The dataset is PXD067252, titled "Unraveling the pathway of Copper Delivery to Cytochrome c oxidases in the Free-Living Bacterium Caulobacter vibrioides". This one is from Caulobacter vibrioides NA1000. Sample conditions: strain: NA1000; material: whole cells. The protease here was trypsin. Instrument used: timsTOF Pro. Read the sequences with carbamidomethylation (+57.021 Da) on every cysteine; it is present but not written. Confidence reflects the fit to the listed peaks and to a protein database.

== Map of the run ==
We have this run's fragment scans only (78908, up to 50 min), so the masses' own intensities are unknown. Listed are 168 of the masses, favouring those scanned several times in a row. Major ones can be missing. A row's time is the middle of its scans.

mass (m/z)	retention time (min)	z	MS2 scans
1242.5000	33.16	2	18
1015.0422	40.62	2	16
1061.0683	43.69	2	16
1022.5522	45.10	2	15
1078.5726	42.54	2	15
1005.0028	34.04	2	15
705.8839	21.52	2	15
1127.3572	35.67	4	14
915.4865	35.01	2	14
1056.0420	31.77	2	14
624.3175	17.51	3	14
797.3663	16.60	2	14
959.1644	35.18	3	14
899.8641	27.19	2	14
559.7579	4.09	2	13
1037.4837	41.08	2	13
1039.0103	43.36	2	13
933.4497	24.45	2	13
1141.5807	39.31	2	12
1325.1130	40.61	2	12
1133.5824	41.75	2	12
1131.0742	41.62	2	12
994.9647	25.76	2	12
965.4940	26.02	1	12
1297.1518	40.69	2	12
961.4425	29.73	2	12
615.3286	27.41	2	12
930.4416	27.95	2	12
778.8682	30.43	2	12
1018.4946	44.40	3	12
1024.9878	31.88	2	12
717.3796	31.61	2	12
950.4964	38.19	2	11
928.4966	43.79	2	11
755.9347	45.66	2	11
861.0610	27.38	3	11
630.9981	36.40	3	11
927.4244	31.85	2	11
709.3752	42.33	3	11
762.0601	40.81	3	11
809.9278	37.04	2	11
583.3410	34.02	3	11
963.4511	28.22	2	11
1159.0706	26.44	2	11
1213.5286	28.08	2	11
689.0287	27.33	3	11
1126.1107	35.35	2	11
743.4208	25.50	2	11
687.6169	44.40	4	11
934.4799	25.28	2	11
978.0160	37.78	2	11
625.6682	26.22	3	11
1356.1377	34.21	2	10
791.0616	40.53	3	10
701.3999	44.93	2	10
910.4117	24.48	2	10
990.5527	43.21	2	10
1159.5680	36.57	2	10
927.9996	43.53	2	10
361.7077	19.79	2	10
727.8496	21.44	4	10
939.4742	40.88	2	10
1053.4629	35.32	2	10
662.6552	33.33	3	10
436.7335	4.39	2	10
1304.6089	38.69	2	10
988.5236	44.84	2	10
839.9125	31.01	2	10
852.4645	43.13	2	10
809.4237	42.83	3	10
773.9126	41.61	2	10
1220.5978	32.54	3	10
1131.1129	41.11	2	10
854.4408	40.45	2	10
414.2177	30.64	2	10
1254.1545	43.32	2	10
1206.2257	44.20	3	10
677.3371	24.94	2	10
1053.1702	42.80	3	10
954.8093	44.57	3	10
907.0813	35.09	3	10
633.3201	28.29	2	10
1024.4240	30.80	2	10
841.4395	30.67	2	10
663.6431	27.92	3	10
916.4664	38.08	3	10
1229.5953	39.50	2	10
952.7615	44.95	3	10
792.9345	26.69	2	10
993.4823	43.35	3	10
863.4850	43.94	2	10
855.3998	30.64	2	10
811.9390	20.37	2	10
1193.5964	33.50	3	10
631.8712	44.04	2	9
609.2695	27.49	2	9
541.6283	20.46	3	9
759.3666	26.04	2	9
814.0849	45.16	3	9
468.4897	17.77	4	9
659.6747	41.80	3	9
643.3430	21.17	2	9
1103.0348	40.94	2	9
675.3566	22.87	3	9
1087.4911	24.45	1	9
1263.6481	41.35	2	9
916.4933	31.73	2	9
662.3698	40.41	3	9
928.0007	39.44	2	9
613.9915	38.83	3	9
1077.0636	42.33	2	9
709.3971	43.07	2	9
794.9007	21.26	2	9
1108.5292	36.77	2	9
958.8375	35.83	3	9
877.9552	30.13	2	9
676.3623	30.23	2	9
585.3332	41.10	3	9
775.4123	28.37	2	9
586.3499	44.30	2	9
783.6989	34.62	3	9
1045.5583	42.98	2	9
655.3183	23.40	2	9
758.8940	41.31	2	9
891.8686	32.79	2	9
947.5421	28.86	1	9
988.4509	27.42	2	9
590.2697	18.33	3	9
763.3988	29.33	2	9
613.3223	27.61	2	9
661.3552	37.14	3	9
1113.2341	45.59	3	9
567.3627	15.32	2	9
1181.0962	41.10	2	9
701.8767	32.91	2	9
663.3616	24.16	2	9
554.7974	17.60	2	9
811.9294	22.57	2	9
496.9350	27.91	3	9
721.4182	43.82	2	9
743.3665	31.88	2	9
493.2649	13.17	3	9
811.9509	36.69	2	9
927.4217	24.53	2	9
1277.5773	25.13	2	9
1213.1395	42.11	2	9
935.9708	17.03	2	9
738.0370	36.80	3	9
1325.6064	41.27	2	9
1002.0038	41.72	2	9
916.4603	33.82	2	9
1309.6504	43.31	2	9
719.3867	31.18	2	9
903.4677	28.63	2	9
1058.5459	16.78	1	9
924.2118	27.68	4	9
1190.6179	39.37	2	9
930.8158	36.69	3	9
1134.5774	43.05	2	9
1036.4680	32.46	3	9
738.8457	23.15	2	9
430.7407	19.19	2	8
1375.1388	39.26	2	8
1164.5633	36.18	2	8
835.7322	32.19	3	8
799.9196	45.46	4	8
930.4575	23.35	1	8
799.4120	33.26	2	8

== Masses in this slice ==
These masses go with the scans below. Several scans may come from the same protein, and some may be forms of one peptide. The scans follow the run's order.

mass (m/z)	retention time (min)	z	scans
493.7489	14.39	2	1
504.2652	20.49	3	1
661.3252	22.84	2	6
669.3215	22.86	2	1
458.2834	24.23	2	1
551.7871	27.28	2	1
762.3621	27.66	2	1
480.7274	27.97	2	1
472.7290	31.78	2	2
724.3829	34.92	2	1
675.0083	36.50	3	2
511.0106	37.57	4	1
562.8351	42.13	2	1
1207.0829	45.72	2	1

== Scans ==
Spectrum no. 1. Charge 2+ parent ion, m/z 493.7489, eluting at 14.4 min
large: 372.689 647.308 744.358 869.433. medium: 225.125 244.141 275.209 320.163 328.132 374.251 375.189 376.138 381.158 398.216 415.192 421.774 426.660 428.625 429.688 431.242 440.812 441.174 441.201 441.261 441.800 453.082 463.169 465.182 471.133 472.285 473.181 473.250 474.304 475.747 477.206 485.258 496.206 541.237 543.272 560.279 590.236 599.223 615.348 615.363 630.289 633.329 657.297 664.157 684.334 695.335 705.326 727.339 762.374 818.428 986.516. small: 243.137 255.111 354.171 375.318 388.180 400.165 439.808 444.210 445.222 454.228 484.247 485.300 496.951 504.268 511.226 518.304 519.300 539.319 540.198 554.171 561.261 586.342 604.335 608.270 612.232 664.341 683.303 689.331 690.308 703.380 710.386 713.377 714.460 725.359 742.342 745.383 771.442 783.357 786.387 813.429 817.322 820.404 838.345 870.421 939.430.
Assignment: IEPSENAAR
Confidence in the match: 0.95
Close rivals: nothing close
Source protein: Type II secretion pathway protein D (pulD, A0A0H3C3Y1)
Marked peaks:
| m/z | ion |
|---|---|
| 225.13 | b2-H2O |
| 243.14 | b2 |
| 372.69 | y7++ |
| 431.24 | y4 |
| 560.28 | y5 |
| 630.29 | y6-NH3 |
| 647.31 | y6 |
| 727.34 | y7-NH3 |
| 744.36 | y7 |

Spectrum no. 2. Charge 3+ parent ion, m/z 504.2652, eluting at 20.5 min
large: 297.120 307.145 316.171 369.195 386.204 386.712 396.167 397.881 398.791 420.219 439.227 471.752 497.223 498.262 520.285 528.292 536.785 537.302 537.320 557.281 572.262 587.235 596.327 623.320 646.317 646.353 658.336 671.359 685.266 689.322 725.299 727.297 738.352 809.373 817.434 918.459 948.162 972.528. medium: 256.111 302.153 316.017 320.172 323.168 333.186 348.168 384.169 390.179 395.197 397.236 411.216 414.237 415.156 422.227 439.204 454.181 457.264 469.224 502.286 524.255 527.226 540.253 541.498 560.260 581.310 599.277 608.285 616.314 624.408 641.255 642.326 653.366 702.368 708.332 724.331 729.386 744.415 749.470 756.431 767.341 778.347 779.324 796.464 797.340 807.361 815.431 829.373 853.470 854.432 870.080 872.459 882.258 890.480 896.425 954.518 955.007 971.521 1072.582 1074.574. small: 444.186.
Assignment: AMVHTVTLTHSSAR
Confidence in the match: 0.99
Close rivals: nothing close
Source protein: Type II secretion pathway protein D (pulD, A0A0H3C3Y1)
Marked peaks:
| m/z | ion |
|---|---|
| 302.15 | b3 |
| 320.17 | b6++ |
| 333.19 | y3 |
| 386.20 | y7++ |
| 411.22 | a4 |
| 420.22 | y4 |
| 439.20 | b4 |
| 439.23 | internal HTVT |
| 469.22 | internal MVHT |
| 498.26 | parent-H2O+++ |
| 536.79 | y10++ |
| 540.25 | b5 |
| 557.28 | y5 |
| 596.33 | y11-H2O++ |
| 646.35 | y12-NH3++ |
| 658.34 | y6 |
| 853.47 | b8 |
| 854.43 | y8-H2O |
| 872.46 | y8 |
| 954.52 | b9 |
| 971.52 | y9 |
| 1072.58 | y10 |

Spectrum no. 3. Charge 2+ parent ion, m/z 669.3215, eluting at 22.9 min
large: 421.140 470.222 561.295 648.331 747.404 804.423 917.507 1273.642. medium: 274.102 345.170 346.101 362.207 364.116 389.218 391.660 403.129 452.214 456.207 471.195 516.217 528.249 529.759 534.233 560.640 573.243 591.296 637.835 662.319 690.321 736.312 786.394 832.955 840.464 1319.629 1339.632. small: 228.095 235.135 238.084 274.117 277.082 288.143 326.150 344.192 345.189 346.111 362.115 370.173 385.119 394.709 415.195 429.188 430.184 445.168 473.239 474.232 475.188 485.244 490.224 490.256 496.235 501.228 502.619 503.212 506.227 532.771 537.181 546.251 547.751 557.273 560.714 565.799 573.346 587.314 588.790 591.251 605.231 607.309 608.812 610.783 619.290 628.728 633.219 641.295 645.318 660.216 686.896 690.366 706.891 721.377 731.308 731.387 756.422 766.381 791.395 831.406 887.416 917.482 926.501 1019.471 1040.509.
Assignment: GSEM(+15.99)IGVSAQQSK
Confidence in the match: 0.99
Close rivals: nothing close
Source protein: Branched-chain-amino-acid aminotransferase (ilvE, A0A0H3CB77)
Marked peaks:
| m/z | ion |
|---|---|
| 274.10 | b3 |
| 344.19 | y3-H2O |
| 345.17 | y3-NH3 |
| 362.21 | y3 |
| 364.12 | internal SEM(+15.99) |
| 403.13 | b4-H2O |
| 415.20 | internal SAQQ |
| 421.14 | b4 |
| 470.22 | b5-CH4SO |
| 473.24 | y4-NH3 |
| 490.26 | y4 |
| 506.23 | a5 |
| 516.22 | b5-H2O |
| 532.77 | y10++ |
| 534.23 | b5 |
| 561.30 | y5 |
| 573.24 | b6-H2O |
| 588.79 | y11-NH3++ |
| 591.25 | b6 |
| 648.33 | y6 |
| 662.32 | a7 |
| 690.32 | b7 |
| 747.40 | y7 |
| 804.42 | y8 |
| 917.51 | y9 |
| 1040.51 | b11-CH4SO |

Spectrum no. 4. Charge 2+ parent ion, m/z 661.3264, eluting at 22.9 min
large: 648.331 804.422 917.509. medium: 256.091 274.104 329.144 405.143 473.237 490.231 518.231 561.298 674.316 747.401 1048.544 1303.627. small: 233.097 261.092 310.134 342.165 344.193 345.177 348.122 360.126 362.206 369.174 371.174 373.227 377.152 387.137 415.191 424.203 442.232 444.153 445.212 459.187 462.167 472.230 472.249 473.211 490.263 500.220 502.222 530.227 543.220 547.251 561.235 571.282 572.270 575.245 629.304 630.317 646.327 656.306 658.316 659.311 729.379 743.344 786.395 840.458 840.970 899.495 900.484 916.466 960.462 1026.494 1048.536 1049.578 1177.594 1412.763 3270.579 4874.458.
Relative to scan 3, this peptide measures about 15.99 Da lighter. Shared peaks include scan 3's b3, y3, y4, y5, y6, y7, y8 and y9. Shifted by that mass: that scan's b4 to 405.14, b5 to 518.23, b7 to 674.32.
Assignment: GSEMIGVSAQQSK
Confidence in the match: 0.99
Close rivals: nothing close
Source protein: Branched-chain-amino-acid aminotransferase (ilvE, A0A0H3CB77)
Marked peaks:
| m/z | ion |
|---|---|
| 233.10 | internal EM-CO |
| 256.09 | b3-H2O |
| 261.09 | internal EM |
| 274.10 | b3 |
| 344.19 | y3-H2O |
| 345.18 | y3-NH3 |
| 348.12 | internal SEM |
| 362.21 | y3 |
| 377.15 | a4 |
| 387.14 | b4-H2O |
| 405.14 | b4 |
| 472.25 | y4-H2O |
| 473.24 | y4-NH3 |
| 490.23 | a5 |
| 490.26 | y4 |
| 500.22 | b5-H2O |
| 518.23 | b5 |
| 547.25 | a6 |
| 561.30 | y5 |
| 575.25 | b6 |
| 630.32 | y6-H2O |
| 646.33 | a7 |
| 648.33 | y6 |
| 656.31 | b7-H2O |
| 674.32 | b7 |
| 729.38 | y7-H2O |
| 743.34 | b8-H2O |
| 747.40 | y7 |
| 804.42 | y8 |
| 899.50 | y9-H2O |
| 900.48 | y9-NH3 |
| 917.51 | y9 |
| 960.46 | b10 |
| 1048.54 | y10 |
| 1177.59 | y11 |

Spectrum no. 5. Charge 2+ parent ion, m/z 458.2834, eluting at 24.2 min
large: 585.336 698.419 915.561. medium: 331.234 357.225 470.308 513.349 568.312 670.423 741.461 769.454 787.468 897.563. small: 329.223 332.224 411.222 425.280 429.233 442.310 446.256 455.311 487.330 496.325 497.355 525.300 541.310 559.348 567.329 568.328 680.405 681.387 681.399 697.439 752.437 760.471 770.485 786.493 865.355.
Assignment: RTVIDLAK
Confidence in the match: 0.50
Close rivals: RTVIDIAK (prob. 0.50)
Mass alone cannot separate the I and L versions.
Source protein: Branched-chain-amino-acid aminotransferase (ilvE, A0A0H3CB77)
Marked peaks under the best match:
| m/z | ion |
|---|---|
| 331.23 | y3 |
| 357.23 | b3 |
| 429.23 | y4-NH3 |
| 442.31 | a4 |
| 446.26 | y4 |
| 470.31 | b4 |
| 559.35 | y5 |
| 567.33 | b5-H2O |
| 568.31 | b5-NH3 |
| 585.34 | b5 |
| 670.42 | a6 |
| 680.41 | b6-H2O |
| 681.40 | b6-NH3 |
| 698.42 | b6 |
| 741.46 | a7 |
| 752.44 | b7-NH3 |
| 769.45 | b7 |
| 915.56 | parent |

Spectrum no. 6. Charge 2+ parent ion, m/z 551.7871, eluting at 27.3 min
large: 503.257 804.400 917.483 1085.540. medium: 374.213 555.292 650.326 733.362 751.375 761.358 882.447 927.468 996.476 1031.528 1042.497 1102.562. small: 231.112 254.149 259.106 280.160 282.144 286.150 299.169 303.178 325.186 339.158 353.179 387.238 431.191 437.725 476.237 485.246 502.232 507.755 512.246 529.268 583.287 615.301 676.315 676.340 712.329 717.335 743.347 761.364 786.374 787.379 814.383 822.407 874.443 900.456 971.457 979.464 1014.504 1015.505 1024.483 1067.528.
Assignment: ARRESEAQR
Confidence in the match: 0.80
Close rivals: nothing close
Source protein: Methyl-accepting chemotaxis protein (B7Z12_09380, A0A258D7U1), if the peptide is right
Marked peaks:
| m/z | ion |
|---|---|
| 286.15 | y2-NH3 |
| 303.18 | y2 |
| 374.21 | y3 |
| 485.25 | y4-H2O |
| 503.26 | y4 |
| 507.76 | y8-NH3++ |
| 583.29 | b5-NH3 |
| 712.33 | b6-NH3 |
| 1014.50 | y8-NH3 |
| 1031.53 | y8 |

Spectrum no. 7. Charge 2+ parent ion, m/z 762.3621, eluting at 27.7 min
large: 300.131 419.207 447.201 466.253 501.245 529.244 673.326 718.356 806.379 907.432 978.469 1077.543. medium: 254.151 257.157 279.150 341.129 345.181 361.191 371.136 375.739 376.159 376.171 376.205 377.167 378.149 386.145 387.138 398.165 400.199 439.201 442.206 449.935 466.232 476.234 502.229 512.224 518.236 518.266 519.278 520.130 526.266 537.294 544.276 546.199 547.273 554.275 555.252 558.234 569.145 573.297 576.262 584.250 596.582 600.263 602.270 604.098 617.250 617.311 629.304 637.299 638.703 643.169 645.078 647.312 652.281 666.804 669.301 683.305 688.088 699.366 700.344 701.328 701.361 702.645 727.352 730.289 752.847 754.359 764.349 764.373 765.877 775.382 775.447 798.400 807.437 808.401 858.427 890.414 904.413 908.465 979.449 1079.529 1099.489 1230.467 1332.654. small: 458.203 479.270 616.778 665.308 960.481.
Assignment: ANNFVATPAGN(+0.98)GAYR
Confidence in the match: 0.65
Close rivals: nothing close
Source protein: Type II secretion pathway protein D (pulD, A0A0H3C3Y1), if the peptide is right
Marked peaks:
| m/z | ion |
|---|---|
| 300.13 | b3 |
| 361.19 | internal NFV |
| 419.21 | a4 |
| 447.20 | b4 |
| 529.24 | b5-NH3 |
| 617.31 | b6 |
| 700.34 | b7-H2O |
| 701.33 | b7-NH3 |
| 718.36 | b7 |
| 806.38 | y8 |
| 890.41 | y9-NH3 |
| 907.43 | y9 |
| 978.47 | y10 |
| 1077.54 | y11 |

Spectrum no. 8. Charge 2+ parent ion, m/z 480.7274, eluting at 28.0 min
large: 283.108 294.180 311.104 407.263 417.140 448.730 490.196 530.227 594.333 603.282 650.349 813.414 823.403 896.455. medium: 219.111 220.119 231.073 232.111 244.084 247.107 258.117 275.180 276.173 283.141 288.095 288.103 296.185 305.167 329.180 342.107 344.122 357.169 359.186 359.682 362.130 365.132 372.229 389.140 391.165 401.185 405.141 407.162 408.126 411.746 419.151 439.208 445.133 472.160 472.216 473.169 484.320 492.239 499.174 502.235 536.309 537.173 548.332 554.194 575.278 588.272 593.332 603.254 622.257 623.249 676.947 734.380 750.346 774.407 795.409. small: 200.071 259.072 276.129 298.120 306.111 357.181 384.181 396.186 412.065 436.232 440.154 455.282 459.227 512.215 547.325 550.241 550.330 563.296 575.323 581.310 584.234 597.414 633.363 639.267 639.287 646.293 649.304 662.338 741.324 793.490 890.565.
Assignment: M(+15.99)YGGEIFK
Confidence in the match: 0.99
Close rivals: nothing close
Source protein: Branched-chain-amino-acid aminotransferase (ilvE, A0A0H3CB77)
Marked peaks:
| m/z | ion |
|---|---|
| 247.11 | b2-CH4SO |
| 283.11 | a2 |
| 294.18 | y2 |
| 311.10 | b2 |
| 407.26 | y3 |
| 448.73 | parent-CH4SO++ |
| 472.22 | parent-NH3++ |
| 490.20 | b5-CH4SO |
| 536.31 | y4 |
| 554.19 | b5 |
| 575.32 | y5-H2O |
| 593.33 | y5 |
| 650.35 | y6 |
| 750.35 | b7-CH4SO |
| 795.41 | y7-H2O |
| 813.41 | y7 |

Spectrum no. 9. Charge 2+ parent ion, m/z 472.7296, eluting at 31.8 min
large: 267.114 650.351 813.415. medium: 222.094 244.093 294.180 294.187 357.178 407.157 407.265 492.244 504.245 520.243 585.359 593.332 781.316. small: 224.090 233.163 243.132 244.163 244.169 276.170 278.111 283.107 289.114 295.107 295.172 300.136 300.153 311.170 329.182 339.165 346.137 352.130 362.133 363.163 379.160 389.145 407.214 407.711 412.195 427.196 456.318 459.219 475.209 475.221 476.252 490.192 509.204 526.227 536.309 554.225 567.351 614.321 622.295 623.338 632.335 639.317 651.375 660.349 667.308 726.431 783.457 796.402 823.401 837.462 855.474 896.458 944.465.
Relative to scan 8, the neutral mass is about 16.00 Da lighter. Recurring here: that scan's y2, y3, y4, y5, y6 and y7. Shifted by that mass: that scan's b2 to 295.11.
Assignment: MYGGEIFK
Confidence in the match: 0.99
Close rivals: nothing close
Source protein: Branched-chain-amino-acid aminotransferase (ilvE, A0A0H3CB77)
Marked peaks:
| m/z | ion |
|---|---|
| 243.13 | internal EI |
| 244.09 | internal GGE |
| 267.11 | a2 |
| 276.17 | y2-H2O |
| 278.11 | internal YGG |
| 294.18 | y2 |
| 295.11 | b2 |
| 300.15 | internal GEI |
| 352.13 | b3 |
| 357.18 | internal GGEI |
| 407.16 | internal YGGE |
| 407.21 | y7++ |
| 407.27 | y3 |
| 536.31 | y4 |
| 593.33 | y5 |
| 632.34 | y6-H2O |
| 650.35 | y6 |
| 796.40 | y7-NH3 |
| 813.42 | y7 |

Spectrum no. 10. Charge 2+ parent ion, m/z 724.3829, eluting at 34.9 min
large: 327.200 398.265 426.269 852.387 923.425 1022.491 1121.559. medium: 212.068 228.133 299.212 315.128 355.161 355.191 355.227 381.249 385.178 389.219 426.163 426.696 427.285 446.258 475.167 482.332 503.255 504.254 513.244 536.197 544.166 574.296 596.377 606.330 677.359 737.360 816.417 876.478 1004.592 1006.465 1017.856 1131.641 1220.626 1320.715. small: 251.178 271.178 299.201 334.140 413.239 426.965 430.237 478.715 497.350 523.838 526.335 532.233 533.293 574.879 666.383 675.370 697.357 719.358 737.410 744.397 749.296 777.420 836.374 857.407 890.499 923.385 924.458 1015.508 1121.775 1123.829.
Assignment: GAVVVVADYADNVR
Confidence in the match: 0.99
Close rivals: nothing close
Source protein: Type II secretion pathway protein D (pulD, A0A0H3C3Y1)
Marked peaks:
| m/z | ion |
|---|---|
| 228.13 | b3 |
| 327.20 | b4 |
| 426.27 | b5 |
| 426.70 | y7++ |
| 503.26 | y4 |
| 574.30 | y5 |
| 596.38 | b7 |
| 719.36 | y6-H2O |
| 737.36 | y6 |
| 852.39 | y7 |
| 923.43 | y8 |
| 1022.49 | y9 |
| 1121.56 | y10 |
| 1220.63 | y11 |
Probable second peptide in the scan: GQEEIITAASADLK, 2+, precursor 723.38. Ions: b3 315.13, y4 446.26, y5 533.29, y7 675.37

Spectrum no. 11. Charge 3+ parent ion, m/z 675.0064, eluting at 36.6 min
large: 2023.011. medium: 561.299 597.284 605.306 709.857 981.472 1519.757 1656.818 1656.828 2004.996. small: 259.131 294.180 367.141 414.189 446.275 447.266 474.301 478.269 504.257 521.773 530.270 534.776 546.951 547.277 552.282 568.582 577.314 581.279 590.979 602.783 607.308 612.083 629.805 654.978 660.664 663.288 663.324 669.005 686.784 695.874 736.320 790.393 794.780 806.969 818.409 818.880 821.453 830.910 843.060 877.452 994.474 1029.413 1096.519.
Assignment: D(-18.01)GVLHTPKPDCFLDGITR
Confidence in the match: 0.85
Close rivals: nothing close
Source protein: Branched-chain-amino-acid aminotransferase (ilvE, A0A0H3CB77)
Marked peaks:
| m/z | ion |
|---|---|
| 446.28 | y4 |
| 504.26 | b5 |
| 521.77 | b10++ |
| 561.30 | y5 |
| 577.31 | a6 |
| 597.28 | y10++ |
| 605.31 | b6 |
| 669.01 | parent-H2O+++ |
| 709.86 | y12++ |
| 821.45 | y7 |
| 981.47 | y8 |
| 1096.52 | y9 |
| 1519.76 | y13 |
| 1656.82 | y14 |
| 2023.01 | parent |

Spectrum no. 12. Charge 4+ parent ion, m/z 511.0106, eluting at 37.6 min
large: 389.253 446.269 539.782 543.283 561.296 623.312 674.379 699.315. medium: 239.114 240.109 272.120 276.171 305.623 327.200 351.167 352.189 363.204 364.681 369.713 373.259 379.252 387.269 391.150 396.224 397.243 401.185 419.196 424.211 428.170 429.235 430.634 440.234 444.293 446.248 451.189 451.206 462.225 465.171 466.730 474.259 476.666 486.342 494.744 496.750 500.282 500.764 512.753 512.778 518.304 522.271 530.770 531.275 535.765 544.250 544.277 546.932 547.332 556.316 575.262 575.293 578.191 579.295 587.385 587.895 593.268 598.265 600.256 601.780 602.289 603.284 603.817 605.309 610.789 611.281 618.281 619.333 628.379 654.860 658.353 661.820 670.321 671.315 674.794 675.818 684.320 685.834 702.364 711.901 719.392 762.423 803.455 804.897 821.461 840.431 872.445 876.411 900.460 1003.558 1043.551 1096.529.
Compared with scan 11, this peptide measures about 18.02 Da heavier. Shared peaks include scan 11's y4, y5, y7 and y9. Moved by the same mass, divided by the ion's charge: that scan's b5 to 522.27, b6 to 623.31, b10++ to 530.77.
Assignment: DGVLHTPKPDCFLDGITR
Confidence in the match: 0.99
Close rivals: nothing close
Source protein: Branched-chain-amino-acid aminotransferase (ilvE, A0A0H3CB77)
Marked peaks:
| m/z | ion |
|---|---|
| 272.12 | b3 |
| 276.17 | y2 |
| 327.20 | internal TPK |
| 389.25 | y3 |
| 446.27 | y4 |
| 522.27 | b5 |
| 530.77 | b10++ |
| 531.28 | b10++ M+1 |
| 543.28 | y5-H2O |
| 544.28 | y5-NH3 |
| 561.30 | y5 |
| 598.27 | internal PKPDC |
| 601.78 | b11-H2O++ |
| 605.31 | b6-H2O |
| 610.79 | b11++ |
| 623.31 | b6 |
| 674.38 | y6 |
| 675.82 | b12-NH3++ |
| 684.32 | b12++ |
| 702.36 | b7-H2O |
| 803.46 | y7-H2O |
| 821.46 | y7 |
| 1096.53 | y9 |

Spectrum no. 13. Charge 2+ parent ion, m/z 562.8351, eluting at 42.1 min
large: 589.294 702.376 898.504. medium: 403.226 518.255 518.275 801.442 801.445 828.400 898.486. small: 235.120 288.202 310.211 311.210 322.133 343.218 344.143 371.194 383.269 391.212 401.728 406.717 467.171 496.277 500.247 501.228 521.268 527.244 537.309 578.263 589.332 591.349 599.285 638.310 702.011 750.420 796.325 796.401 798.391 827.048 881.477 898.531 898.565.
Assignment: LLPVIADLDR
Confidence in the match: 0.99
Close rivals: nothing close
Source protein: Type II secretion pathway protein D (pulD, A0A0H3C3Y1)
Marked peaks:
| m/z | ion |
|---|---|
| 310.21 | internal LPV |
| 344.14 | internal DLD |
| 403.23 | y3 |
| 496.28 | internal PVIAD |
| 500.25 | y4-H2O |
| 501.23 | y4-NH3 |
| 518.26 | y4 |
| 589.29 | y5 |
| 702.38 | y6 |
| 801.45 | y7 |
| 881.48 | y8-NH3 |
| 898.50 | y8 |

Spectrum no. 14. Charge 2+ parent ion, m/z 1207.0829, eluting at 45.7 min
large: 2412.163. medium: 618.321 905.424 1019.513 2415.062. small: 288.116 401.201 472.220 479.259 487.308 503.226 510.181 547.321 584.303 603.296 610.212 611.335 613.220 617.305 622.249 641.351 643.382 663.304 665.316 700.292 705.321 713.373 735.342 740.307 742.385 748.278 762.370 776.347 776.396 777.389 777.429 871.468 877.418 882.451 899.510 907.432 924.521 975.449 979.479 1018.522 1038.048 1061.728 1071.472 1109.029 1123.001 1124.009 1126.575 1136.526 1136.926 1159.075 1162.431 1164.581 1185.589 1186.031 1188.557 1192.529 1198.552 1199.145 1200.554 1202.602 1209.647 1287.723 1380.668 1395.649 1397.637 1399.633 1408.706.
Assignment: SAEILDFEIPYTVAEIDEACK
Confidence in the match: 0.90
Close rivals: nothing close
Source protein: Branched-chain-amino-acid aminotransferase (ilvE, A0A0H3CB77)
Marked peaks:
| m/z | ion |
|---|---|
| 288.12 | b3 |
| 401.20 | b4 |
| 622.25 | y5 |
| 735.34 | y6 |
| 776.40 | b7 |
| 905.42 | b8 |
| 1018.52 | b9 |
| 1198.55 | parent-NH3++ |
| 1395.65 | y12 |

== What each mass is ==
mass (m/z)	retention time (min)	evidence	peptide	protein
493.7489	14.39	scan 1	IEPSENAAR	pulD
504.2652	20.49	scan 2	AMVHTVTLTHSSAR	pulD
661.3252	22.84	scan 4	GSEMIGVSAQQSK	ilvE
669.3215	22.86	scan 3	GSEM(+15.99)IGVSAQQSK	ilvE
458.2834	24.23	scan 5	RTVIDLAK (I or L uncertain)	ilvE
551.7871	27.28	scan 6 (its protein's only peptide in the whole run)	ARRESEAQR (uncertain)	Methyl-accepting chemotaxis protein (A0A258D7U1), if the peptide is right (rests on one peptide)
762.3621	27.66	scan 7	ANNFVATPAGN(+0.98)GAYR (uncertain)	pulD, if the peptide is right
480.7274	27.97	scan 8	M(+15.99)YGGEIFK	ilvE
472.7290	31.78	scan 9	MYGGEIFK	ilvE
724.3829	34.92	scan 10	GAVVVVADYADNVR	pulD
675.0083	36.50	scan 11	D(-18.01)GVLHTPKPDCFLDGITR	ilvE
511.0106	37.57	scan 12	DGVLHTPKPDCFLDGITR	ilvE
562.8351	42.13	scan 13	LLPVIADLDR	pulD
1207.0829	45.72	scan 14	SAEILDFEIPYTVAEIDEACK	ilvE

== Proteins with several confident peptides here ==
- Scans 1, 2, 10 and 13: 4 peptides of Type II secretion pathway protein D (pulD, A0A0H3C3Y1). These scans cover residues 107-115, 159-172, 186-199 and 246-255 of its 687 residues. Scan 7 may belong here too.
- Scans 3, 4, 5, 8, 9, 11, 12 and 14: 5 peptides of Branched-chain-amino-acid aminotransferase (ilvE, A0A0H3CB77). These scans cover residues 46-53, 64-84, 104-116 and 204-229 of its 296 residues.